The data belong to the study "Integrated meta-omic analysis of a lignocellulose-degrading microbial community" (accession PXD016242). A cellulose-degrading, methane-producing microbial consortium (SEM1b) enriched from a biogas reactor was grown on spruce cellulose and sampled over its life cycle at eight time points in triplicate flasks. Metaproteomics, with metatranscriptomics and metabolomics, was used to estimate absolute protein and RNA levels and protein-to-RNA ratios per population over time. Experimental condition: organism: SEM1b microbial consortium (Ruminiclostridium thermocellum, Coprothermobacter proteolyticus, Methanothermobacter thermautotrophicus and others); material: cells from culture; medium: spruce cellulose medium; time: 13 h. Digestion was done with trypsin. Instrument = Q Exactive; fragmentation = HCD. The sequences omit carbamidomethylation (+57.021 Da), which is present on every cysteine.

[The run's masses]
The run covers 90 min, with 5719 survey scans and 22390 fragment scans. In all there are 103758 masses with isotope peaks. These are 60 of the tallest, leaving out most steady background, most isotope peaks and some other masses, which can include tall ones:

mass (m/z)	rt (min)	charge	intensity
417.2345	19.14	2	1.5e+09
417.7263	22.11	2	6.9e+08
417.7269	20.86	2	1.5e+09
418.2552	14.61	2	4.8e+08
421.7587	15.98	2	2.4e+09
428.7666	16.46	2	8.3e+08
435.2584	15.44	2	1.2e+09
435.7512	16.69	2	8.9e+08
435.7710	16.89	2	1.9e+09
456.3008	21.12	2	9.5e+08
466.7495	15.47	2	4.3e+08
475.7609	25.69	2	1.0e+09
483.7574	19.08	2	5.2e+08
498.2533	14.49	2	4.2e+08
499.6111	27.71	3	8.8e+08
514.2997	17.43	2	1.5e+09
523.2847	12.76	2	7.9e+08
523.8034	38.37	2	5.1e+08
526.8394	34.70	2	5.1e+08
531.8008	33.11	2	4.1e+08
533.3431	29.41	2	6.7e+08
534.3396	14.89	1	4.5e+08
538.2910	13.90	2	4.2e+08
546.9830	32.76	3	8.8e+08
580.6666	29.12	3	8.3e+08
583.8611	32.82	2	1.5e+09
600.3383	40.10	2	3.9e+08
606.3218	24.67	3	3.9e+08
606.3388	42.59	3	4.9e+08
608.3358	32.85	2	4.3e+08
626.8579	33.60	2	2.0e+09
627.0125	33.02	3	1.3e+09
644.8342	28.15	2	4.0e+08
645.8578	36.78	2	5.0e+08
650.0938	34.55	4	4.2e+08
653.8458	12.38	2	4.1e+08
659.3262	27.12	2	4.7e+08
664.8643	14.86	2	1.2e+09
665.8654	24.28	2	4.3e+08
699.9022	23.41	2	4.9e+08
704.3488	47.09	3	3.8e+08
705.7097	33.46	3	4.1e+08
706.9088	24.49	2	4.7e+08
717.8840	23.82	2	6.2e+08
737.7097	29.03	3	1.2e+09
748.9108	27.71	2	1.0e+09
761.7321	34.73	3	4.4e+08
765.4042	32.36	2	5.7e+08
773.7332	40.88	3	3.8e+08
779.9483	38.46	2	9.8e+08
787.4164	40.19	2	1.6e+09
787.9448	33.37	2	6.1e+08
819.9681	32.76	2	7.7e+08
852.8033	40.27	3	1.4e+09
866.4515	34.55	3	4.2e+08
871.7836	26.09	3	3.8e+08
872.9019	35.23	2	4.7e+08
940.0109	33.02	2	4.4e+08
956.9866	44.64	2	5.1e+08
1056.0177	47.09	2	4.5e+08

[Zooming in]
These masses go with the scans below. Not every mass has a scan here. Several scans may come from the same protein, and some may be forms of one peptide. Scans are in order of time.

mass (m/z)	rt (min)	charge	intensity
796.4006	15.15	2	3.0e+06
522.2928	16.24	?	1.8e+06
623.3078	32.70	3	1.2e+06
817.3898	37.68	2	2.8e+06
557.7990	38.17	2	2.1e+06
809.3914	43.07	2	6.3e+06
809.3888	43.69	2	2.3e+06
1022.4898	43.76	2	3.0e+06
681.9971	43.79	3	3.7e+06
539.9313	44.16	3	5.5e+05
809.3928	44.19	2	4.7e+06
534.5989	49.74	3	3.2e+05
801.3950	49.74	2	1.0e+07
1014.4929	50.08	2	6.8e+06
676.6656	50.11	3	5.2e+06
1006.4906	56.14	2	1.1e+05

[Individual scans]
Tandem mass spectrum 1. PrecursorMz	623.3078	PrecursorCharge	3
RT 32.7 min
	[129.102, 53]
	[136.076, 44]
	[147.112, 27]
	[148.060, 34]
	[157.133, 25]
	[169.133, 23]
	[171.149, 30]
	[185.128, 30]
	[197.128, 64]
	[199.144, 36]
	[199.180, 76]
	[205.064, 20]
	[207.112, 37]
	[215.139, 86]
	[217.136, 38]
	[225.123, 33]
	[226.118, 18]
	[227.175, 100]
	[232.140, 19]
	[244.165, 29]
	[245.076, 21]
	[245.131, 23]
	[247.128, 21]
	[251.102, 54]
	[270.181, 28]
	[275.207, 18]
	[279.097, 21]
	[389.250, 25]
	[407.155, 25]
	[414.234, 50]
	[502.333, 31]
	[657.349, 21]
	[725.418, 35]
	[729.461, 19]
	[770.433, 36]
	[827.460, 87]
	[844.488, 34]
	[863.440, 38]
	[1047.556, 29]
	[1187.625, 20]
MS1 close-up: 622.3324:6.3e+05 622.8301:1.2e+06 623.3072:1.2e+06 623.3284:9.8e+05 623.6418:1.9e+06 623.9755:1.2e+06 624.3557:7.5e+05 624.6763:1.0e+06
Potential peptides:
1. ELGM[+15.9949]SFDEVDNLLNKK | probable, 90%
Protein: Acetate kinase (ackA, B5Y7W0, Coprothermobacter proteolyticus)
Peak identities: 147.112 = y1, 275.207 = y2, 389.250 = y3, 502.333 = y4, 729.461 = y6, 844.488 = y7, 1187.625 = y10, 129.102 = y1-H2O, 827.460 = y7-NH3, 414.234 = y7-NH3²⁺, 225.123 = b2-H2O, 215.139 = a2

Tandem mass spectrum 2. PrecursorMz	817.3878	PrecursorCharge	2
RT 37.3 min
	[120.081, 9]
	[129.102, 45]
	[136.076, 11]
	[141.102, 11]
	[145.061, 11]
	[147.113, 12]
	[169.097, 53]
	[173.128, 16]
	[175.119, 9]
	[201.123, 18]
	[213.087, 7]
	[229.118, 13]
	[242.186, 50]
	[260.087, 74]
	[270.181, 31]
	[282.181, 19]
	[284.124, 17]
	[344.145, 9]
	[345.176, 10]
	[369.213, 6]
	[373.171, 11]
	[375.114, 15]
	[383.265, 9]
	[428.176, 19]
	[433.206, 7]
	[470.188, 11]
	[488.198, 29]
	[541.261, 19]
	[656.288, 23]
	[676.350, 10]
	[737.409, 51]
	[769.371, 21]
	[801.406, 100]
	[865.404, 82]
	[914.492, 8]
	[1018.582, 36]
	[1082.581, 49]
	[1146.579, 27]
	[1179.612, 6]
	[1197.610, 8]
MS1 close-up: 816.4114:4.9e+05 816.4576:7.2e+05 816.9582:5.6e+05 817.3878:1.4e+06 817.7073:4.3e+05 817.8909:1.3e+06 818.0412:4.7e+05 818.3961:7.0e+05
Potential peptides:
1. SGDLDPAIPIWM[+15.9949]M[+15.9949]R | confident, 99%
Protein: Acetate kinase (ackA, B5Y7W0, Coprothermobacter proteolyticus)
Peak identities: 175.119 = y1, 865.404 = y6, 1146.579 = y9, 145.061 = b2, 260.087 = b3, 373.171 = b4, 488.198 = b5, 656.288 = b7, 769.371 = b8, 801.406 = y6-CH4SO, 914.492 = y7-CH4SO, 1082.581 = y9-CH4SO, 1197.610 = y10-CH4SO, 470.188 = b5-H2O, 345.176 = a4, 282.181 = int PAI, 284.124 = int DPA, 344.145 = int DLD

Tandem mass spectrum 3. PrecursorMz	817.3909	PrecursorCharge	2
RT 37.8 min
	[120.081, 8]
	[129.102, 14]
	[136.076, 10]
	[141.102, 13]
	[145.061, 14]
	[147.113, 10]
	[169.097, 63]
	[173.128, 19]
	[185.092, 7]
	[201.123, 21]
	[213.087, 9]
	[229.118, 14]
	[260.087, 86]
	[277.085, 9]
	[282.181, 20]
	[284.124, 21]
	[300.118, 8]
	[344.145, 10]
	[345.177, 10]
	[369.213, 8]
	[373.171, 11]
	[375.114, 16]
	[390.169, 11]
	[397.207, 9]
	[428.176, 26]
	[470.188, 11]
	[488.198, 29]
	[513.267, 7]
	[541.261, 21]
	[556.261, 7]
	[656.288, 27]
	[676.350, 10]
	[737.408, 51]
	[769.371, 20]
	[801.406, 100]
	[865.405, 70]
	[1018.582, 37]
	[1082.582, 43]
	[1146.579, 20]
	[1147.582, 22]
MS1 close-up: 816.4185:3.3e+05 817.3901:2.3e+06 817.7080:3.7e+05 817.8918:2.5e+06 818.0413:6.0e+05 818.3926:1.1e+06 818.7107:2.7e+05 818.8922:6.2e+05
The same precursor as scan 2 and at about the same time. Recurring here: that scan's b2, b3, b4, b5, b7, b8, y6 and y9.
Potential peptides:
1. SGDLDPAIPIWM[+15.9949]M[+15.9949]R | probable, 90%
Protein: Acetate kinase (ackA, B5Y7W0, Coprothermobacter proteolyticus)
Peak identities: 865.405 = y6, 1146.579 = y9, 145.061 = b2, 260.087 = b3, 373.171 = b4, 488.198 = b5, 656.288 = b7, 769.371 = b8, 801.406 = y6-CH4SO, 1082.582 = y9-CH4SO, 470.188 = b5-H2O, 1147.582 = b11-H2O, 345.177 = a4, 282.181 = int PAI, 284.124 = int DPA, 344.145 = int DLD, 397.207 = int LDPA

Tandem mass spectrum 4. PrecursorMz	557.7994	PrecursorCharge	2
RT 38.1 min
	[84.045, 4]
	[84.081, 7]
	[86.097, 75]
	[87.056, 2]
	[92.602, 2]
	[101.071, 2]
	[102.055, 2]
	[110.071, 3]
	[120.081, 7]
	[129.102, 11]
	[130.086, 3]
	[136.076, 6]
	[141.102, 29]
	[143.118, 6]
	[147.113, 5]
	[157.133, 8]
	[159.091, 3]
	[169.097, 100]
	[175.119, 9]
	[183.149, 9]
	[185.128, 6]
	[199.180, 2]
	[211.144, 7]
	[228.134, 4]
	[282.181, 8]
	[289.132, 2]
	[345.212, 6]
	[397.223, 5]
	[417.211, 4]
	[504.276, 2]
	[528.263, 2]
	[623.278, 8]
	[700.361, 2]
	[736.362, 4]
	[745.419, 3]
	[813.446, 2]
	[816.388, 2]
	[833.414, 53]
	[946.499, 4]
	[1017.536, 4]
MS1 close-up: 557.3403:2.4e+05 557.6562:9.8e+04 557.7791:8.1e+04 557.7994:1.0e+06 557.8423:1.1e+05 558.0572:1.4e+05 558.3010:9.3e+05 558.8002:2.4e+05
Potential peptides:
1. PAIPIWMMR | confident, 99%
Protein: Acetate kinase (ackA, B5Y7W0, Coprothermobacter proteolyticus)
Peak identities: 175.119 = y1, 623.278 = y4, 736.362 = y5, 833.414 = y6, 417.211 = y6²⁺, 946.499 = y7, 1017.536 = y8, 169.097 = b2, 282.181 = b3, 289.132 = y2-NH3, 816.388 = y6-NH3, 141.102 = a2, 157.133 = int AI-CO, 183.149 = int IP-CO, 185.128 = int AI, 211.144 = int IP, 397.223 = int PIW, 528.263 = int PIWM, 86.097 = imm. L/I, 159.091 = imm. W

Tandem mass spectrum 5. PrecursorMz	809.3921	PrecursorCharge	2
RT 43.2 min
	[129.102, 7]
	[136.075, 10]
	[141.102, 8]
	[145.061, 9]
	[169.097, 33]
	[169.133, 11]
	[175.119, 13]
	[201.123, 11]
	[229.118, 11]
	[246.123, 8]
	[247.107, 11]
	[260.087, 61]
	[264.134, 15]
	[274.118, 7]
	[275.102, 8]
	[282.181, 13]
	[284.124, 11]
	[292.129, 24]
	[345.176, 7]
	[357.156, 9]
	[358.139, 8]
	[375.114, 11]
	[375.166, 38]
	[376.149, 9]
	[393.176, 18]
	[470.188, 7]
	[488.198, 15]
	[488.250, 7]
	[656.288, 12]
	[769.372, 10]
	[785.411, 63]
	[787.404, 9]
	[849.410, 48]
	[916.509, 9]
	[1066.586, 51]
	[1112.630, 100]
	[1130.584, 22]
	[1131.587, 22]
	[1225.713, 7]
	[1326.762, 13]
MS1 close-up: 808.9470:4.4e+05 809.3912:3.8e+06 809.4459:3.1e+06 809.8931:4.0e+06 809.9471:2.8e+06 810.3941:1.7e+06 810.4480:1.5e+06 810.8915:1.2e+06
Against scan 2, this peptide measures about 15.99 Da lighter. The peaks in common include that scan's b2, b3, b5, b7, b8 and y1. Moved by the same mass: scan 2's y6 to 849.410, y9 to 1130.584.
Potential peptides:
1. SGDLDPAIPIWM[+15.9949]MR | possible, 50%
2. SGDLDPAIPIWMM[+15.9949]R | unlikely, 35%
Positional isomers that this scan does not fully resolve.
Protein: Acetate kinase (ackA, B5Y7W0, Coprothermobacter proteolyticus)
Peak identities (first sequence): 175.119 = y1, 849.410 = y6, 1130.584 = y9, 145.061 = b2, 260.087 = b3, 488.198 = b5, 656.288 = b7, 769.372 = b8, 785.411 = y6-CH4SO, 1066.586 = y9-CH4SO, 470.188 = b5-H2O, 282.181 = int PAI, 284.124 = int DPA, 1131.587 = y9 isotope
Likely co-fragmented peptide: QYTIPVESAIELVR/2 at m/z 809.45, with 292.129 = b2, 393.176 = b3, 916.509 = y8, 1112.630 = y10, 1225.713 = y11, 1326.762 = y12

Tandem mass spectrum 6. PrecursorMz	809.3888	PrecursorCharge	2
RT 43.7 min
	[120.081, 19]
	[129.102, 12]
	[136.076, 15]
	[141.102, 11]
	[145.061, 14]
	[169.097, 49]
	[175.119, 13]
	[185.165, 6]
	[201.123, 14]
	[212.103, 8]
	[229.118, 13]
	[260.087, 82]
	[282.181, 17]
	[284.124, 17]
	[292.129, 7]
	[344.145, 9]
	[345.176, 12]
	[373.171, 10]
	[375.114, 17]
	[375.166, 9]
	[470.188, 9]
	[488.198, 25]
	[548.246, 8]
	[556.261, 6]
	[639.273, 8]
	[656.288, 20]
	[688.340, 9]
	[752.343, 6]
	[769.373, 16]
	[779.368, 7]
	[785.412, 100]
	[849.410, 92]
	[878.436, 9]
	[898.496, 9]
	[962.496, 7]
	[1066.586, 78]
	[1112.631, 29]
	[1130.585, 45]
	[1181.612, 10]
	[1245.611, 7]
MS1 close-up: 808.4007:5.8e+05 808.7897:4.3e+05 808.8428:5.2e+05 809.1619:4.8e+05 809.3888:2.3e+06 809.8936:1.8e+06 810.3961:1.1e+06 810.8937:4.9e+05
Against scan 2, this peptide measures about 16.00 Da lighter. Shared peaks include scan 2's b2, b3, b4, b5, b7, b8 and y1. Moved by the same mass: that scan's y6 to 849.410, y9 to 1130.585.
Potential peptides:
1. SGDLDPAIPIWM[+15.9949]MR | possible, 50%
2. SGDLDPAIPIWMM[+15.9949]R | possible, 45%
Positional isomers that this scan does not fully resolve.
Protein: Acetate kinase (ackA, B5Y7W0, Coprothermobacter proteolyticus)
Peak identities (first sequence): 175.119 = y1, 639.273 = y4, 849.410 = y6, 962.496 = y7, 1130.585 = y9, 1245.611 = y10, 145.061 = b2, 260.087 = b3, 373.171 = b4, 488.198 = b5, 656.288 = b7, 769.373 = b8, 785.412 = y6-CH4SO, 898.496 = y7-CH4SO, 1066.586 = y9-CH4SO, 1181.612 = y10-CH4SO, 470.188 = b5-H2O, 345.176 = a4, 141.102 = int PA-CO, 169.097 = int PA, 201.123 = int DL-CO, 229.118 = int DL, 282.181 = int PAI, 284.124 = int DPA, 344.145 = int DLD

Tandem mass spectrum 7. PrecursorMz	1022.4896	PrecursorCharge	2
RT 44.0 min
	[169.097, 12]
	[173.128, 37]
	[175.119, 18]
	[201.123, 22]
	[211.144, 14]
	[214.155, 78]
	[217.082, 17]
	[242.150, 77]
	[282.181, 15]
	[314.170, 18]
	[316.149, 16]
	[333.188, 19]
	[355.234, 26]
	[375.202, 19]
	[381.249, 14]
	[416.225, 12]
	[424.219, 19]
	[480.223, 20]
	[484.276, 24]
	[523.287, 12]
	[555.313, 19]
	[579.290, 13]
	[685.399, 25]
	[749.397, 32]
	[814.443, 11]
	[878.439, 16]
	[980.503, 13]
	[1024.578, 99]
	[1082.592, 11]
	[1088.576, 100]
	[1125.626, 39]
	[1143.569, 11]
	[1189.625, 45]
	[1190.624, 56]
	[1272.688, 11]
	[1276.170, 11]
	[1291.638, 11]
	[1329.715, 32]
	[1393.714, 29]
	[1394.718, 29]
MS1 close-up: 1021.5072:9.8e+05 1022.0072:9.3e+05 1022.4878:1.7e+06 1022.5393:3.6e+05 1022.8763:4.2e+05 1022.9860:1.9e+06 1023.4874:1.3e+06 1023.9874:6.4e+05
Potential peptides:
1. SIDTSM[+15.9949]GFTPLEGLVM[+15.9949]GTR | confident, 99%
Protein: Acetate kinase (ackA, B5Y7W0, Coprothermobacter proteolyticus)
Peak identities: 175.119 = y1, 333.188 = y3, 480.223 = y4, 579.290 = y5, 749.397 = y7, 878.439 = y8, 1088.576 = y10, 1189.625 = y11, 1393.714 = y13, 201.123 = b2, 316.149 = b3, 416.225 = y4-CH4SO, 685.399 = y7-CH4SO, 814.443 = y8-CH4SO, 1024.578 = y10-CH4SO, 1125.626 = y11-CH4SO, 1272.688 = y12-CH4SO, 1329.715 = y13-CH4SO, 173.128 = a2, 1190.624 = y11 isotope, 1394.718 = y13 isotope

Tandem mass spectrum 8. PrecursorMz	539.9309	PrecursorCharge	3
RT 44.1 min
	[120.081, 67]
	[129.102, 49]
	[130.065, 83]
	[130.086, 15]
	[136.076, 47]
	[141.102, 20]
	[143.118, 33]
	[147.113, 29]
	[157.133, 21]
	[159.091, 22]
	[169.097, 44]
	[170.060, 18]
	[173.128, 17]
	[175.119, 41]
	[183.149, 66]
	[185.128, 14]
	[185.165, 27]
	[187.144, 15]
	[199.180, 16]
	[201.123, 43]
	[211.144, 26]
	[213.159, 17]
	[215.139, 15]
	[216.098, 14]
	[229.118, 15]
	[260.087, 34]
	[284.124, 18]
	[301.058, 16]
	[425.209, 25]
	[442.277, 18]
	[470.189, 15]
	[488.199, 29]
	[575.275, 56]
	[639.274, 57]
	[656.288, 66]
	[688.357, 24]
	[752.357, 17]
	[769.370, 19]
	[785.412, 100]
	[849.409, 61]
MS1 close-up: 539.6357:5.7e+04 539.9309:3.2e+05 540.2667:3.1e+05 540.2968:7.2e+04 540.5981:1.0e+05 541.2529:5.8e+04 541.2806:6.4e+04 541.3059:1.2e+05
Compared with scan 2, this peptide measures about 15.99 Da lighter. The peaks in common include scan 2's b3, b5, b7, b8 and y1. Shifted by that mass: that scan's y6 to 849.409.
Potential peptides:
1. SGDLDPAIPIWM[+15.9949]MR | possible, 55%
2. SGDLDPAIPIWMM[+15.9949]R | possible, 45%
Positional isomers that this scan does not fully resolve.
Protein: Acetate kinase (ackA, B5Y7W0, Coprothermobacter proteolyticus)
Peak identities (first sequence): 175.119 = y1, 639.274 = y4, 752.357 = y5, 849.409 = y6, 425.209 = y6²⁺, 260.087 = b3, 488.199 = b5, 656.288 = b7, 769.370 = b8, 575.275 = y4-CH4SO, 688.357 = y5-CH4SO, 785.412 = y6-CH4SO, 470.189 = b5-H2O, 284.124 = int DPA, 159.091 = imm. W

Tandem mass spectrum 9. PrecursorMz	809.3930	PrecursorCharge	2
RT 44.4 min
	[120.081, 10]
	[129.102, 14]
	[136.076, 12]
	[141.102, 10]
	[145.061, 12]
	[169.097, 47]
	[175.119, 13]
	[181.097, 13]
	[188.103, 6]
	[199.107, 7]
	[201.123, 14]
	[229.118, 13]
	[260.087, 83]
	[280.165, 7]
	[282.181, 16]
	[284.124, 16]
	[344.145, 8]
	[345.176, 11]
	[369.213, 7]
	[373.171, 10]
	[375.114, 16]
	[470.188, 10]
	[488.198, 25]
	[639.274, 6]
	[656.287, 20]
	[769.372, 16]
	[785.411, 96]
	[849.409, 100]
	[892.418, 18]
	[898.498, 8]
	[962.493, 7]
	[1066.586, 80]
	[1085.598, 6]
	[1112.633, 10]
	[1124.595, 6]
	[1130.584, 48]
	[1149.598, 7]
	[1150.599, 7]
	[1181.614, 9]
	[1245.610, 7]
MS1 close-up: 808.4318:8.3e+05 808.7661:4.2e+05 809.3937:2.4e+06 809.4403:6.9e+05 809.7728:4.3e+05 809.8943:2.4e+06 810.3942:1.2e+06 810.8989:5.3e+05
Compared with scan 2, the neutral mass is about 15.99 Da lighter. Shared peaks include that scan's b2, b3, b4, b5, b7, b8 and y1. Moved by the same mass: that scan's y6 to 849.409, y9 to 1130.584.
Potential peptides:
1. SGDLDPAIPIWM[+15.9949]MR | possible, 50%
2. SGDLDPAIPIWMM[+15.9949]R | possible, 45%
Positional isomers that this scan does not fully resolve.
Protein: Acetate kinase (ackA, B5Y7W0, Coprothermobacter proteolyticus)
Peak identities (first sequence): 175.119 = y1, 639.274 = y4, 849.409 = y6, 962.493 = y7, 1130.584 = y9, 1245.610 = y10, 145.061 = b2, 260.087 = b3, 373.171 = b4, 488.198 = b5, 656.287 = b7, 769.372 = b8, 785.411 = y6-CH4SO, 898.498 = y7-CH4SO, 1066.586 = y9-CH4SO, 1181.614 = y10-CH4SO, 470.188 = b5-H2O, 345.176 = a4, 141.102 = int PA-CO, 169.097 = int PA, 201.123 = int DL-CO, 229.118 = int DL, 282.181 = int PAI, 284.124 = int DPA, 344.145 = int DLD

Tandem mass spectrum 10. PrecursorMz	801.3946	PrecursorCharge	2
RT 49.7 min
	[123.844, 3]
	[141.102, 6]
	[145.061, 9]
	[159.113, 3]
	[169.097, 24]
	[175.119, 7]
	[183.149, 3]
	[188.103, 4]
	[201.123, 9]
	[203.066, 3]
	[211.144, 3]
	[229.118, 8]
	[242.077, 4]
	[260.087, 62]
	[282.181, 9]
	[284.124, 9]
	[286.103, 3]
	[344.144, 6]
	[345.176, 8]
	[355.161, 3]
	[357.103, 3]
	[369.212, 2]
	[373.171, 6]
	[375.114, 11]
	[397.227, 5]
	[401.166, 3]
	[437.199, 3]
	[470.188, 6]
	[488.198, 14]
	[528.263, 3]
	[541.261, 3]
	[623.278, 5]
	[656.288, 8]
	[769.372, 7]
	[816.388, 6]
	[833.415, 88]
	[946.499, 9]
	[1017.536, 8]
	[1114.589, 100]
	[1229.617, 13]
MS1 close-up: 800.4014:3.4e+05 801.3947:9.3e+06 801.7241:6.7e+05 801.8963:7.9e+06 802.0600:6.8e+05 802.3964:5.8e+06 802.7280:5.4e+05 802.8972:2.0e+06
Compared with scan 2, the neutral mass is about 31.99 Da lighter. The peaks in common include that scan's b2, b3, b4, b5, b7, b8 and y1. Moved by the same mass: scan 2's y6 to 833.415, y9 to 1114.589.
Potential peptides:
1. SGDLDPAIPIWMMR | confident, 99%
Protein: Acetate kinase (ackA, B5Y7W0, Coprothermobacter proteolyticus)
Peak identities: 175.119 = y1, 437.199 = y3, 623.278 = y4, 833.415 = y6, 946.499 = y7, 1017.536 = y8, 1114.589 = y9, 1229.617 = y10, 145.061 = b2, 260.087 = b3, 373.171 = b4, 488.198 = b5, 656.288 = b7, 769.372 = b8, 816.388 = y6-NH3, 242.077 = b3-H2O, 355.161 = b4-H2O, 470.188 = b5-H2O, 345.176 = a4, 141.102 = int PA-CO, 169.097 = int PA, 183.149 = int IP-CO, 201.123 = int DL-CO, 211.144 = int IP, 229.118 = int DL, 282.181 = int PAI, 284.124 = int DPA, 344.144 = int DLD, 401.166 = int GDLD, 528.263 = int PIWM

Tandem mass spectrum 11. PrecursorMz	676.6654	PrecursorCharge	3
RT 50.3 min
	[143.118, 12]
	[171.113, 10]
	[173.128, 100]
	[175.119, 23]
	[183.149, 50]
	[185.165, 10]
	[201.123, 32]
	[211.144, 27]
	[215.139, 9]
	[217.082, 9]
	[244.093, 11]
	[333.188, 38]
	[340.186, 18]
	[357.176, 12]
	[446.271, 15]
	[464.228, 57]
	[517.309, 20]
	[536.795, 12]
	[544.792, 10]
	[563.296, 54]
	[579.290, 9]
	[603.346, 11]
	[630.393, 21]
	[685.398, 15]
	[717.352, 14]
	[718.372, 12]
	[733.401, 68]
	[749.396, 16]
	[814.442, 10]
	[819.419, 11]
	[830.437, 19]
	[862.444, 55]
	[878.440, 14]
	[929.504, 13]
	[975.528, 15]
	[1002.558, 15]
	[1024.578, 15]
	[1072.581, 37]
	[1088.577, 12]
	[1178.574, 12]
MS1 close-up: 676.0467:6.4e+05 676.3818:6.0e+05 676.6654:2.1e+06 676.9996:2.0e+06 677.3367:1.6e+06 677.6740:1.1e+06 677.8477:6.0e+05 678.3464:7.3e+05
Compared with scan 7, the neutral mass is about 15.99 Da lighter. Shared peaks include that scan's b2, y1 and y3. Moved by the same mass: that scan's y4 to 464.228, y5 to 563.296, y7 to 733.401, y8 to 862.444, y10 to 1072.581.
Potential peptides:
1. SIDTSM[+15.9949]GFTPLEGLVMGTR | confident, 99%
Protein: Acetate kinase (ackA, B5Y7W0, Coprothermobacter proteolyticus)
Peak identities: 175.119 = y1, 333.188 = y3, 464.228 = y4, 563.296 = y5, 733.401 = y7, 862.444 = y8, 975.528 = y9, 1072.581 = y10, 536.795 = y10²⁺, 201.123 = b2, 173.128 = a2, 143.118 = int GL-CO, 171.113 = int GL, 183.149 = int PL-CO, 211.144 = int PL, 217.082 = int DT, 340.186 = int PLE

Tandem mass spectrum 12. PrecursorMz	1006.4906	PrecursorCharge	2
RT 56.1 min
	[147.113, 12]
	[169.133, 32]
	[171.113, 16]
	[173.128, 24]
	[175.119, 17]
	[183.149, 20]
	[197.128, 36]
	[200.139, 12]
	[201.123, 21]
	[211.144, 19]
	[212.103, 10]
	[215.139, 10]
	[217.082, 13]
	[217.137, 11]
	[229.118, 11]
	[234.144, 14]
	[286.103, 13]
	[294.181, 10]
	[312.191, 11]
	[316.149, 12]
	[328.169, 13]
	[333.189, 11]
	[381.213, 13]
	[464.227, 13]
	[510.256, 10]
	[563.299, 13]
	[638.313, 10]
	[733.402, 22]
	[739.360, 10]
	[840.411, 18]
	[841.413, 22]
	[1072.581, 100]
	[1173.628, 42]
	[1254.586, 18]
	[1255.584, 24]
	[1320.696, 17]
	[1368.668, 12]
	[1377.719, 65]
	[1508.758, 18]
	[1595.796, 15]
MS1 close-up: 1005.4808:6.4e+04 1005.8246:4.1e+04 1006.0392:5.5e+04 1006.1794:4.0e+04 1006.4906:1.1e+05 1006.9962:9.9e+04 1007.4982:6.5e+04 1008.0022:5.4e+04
Compared with scan 11, the neutral mass is about 16.01 Da lighter. The peaks in common include scan 11's b2, y1, y3, y4, y5, y7 and y10.
Potential peptides:
1. SIDTSMGFTPLEGLVMGTR | probable, 90%
Protein: Acetate kinase (ackA, B5Y7W0, Coprothermobacter proteolyticus)
Peak identities: 175.119 = y1, 333.189 = y3, 464.227 = y4, 563.299 = y5, 733.402 = y7, 1072.581 = y10, 1173.628 = y11, 1320.696 = y12, 1377.719 = y13, 1508.758 = y14, 1595.796 = y15, 201.123 = b2, 316.149 = b3, 840.411 = y16-NH3²⁺, 173.128 = a2, 171.113 = int GL, 183.149 = int PL-CO, 211.144 = int PL, 217.082 = int DT, 229.118 = int ID, 294.181 = int TPL-H2O, 312.191 = int TPL

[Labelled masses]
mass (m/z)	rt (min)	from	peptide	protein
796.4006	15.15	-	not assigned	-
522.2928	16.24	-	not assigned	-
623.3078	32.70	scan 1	ELGM[+15.9949]SFDEVDNLLNKK	ackA
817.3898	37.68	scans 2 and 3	SGDLDPAIPIWM[+15.9949]M[+15.9949]R	ackA
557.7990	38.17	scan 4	PAIPIWMMR	ackA
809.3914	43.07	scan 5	SGDLDPAIPIWM[+15.9949]MR (site uncertain)	ackA
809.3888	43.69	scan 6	SGDLDPAIPIWM[+15.9949]MR (site uncertain)	ackA
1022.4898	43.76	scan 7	SIDTSM[+15.9949]GFTPLEGLVM[+15.9949]GTR	ackA
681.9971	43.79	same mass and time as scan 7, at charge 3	SIDTSM[+15.9949]GFTPLEGLVM[+15.9949]GTR	ackA
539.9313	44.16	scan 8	SGDLDPAIPIWM[+15.9949]MR (site uncertain)	ackA
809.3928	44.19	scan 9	SGDLDPAIPIWM[+15.9949]MR (site uncertain)	ackA
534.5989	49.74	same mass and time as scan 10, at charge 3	SGDLDPAIPIWMMR	ackA
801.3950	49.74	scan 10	SGDLDPAIPIWMMR	ackA
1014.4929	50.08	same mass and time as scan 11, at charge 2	SIDTSM[+15.9949]GFTPLEGLVMGTR	ackA
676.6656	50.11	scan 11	SIDTSM[+15.9949]GFTPLEGLVMGTR	ackA
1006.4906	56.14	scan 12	SIDTSMGFTPLEGLVMGTR	ackA

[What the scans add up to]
- Scans 1, 2, 3, 4, 5, 6, 7, 8, 9, 10, 11 and 12: 4 peptides of Acetate kinase (ackA, B5Y7W0, Coprothermobacter proteolyticus). These scans cover residues 223-271 of its 400 residues.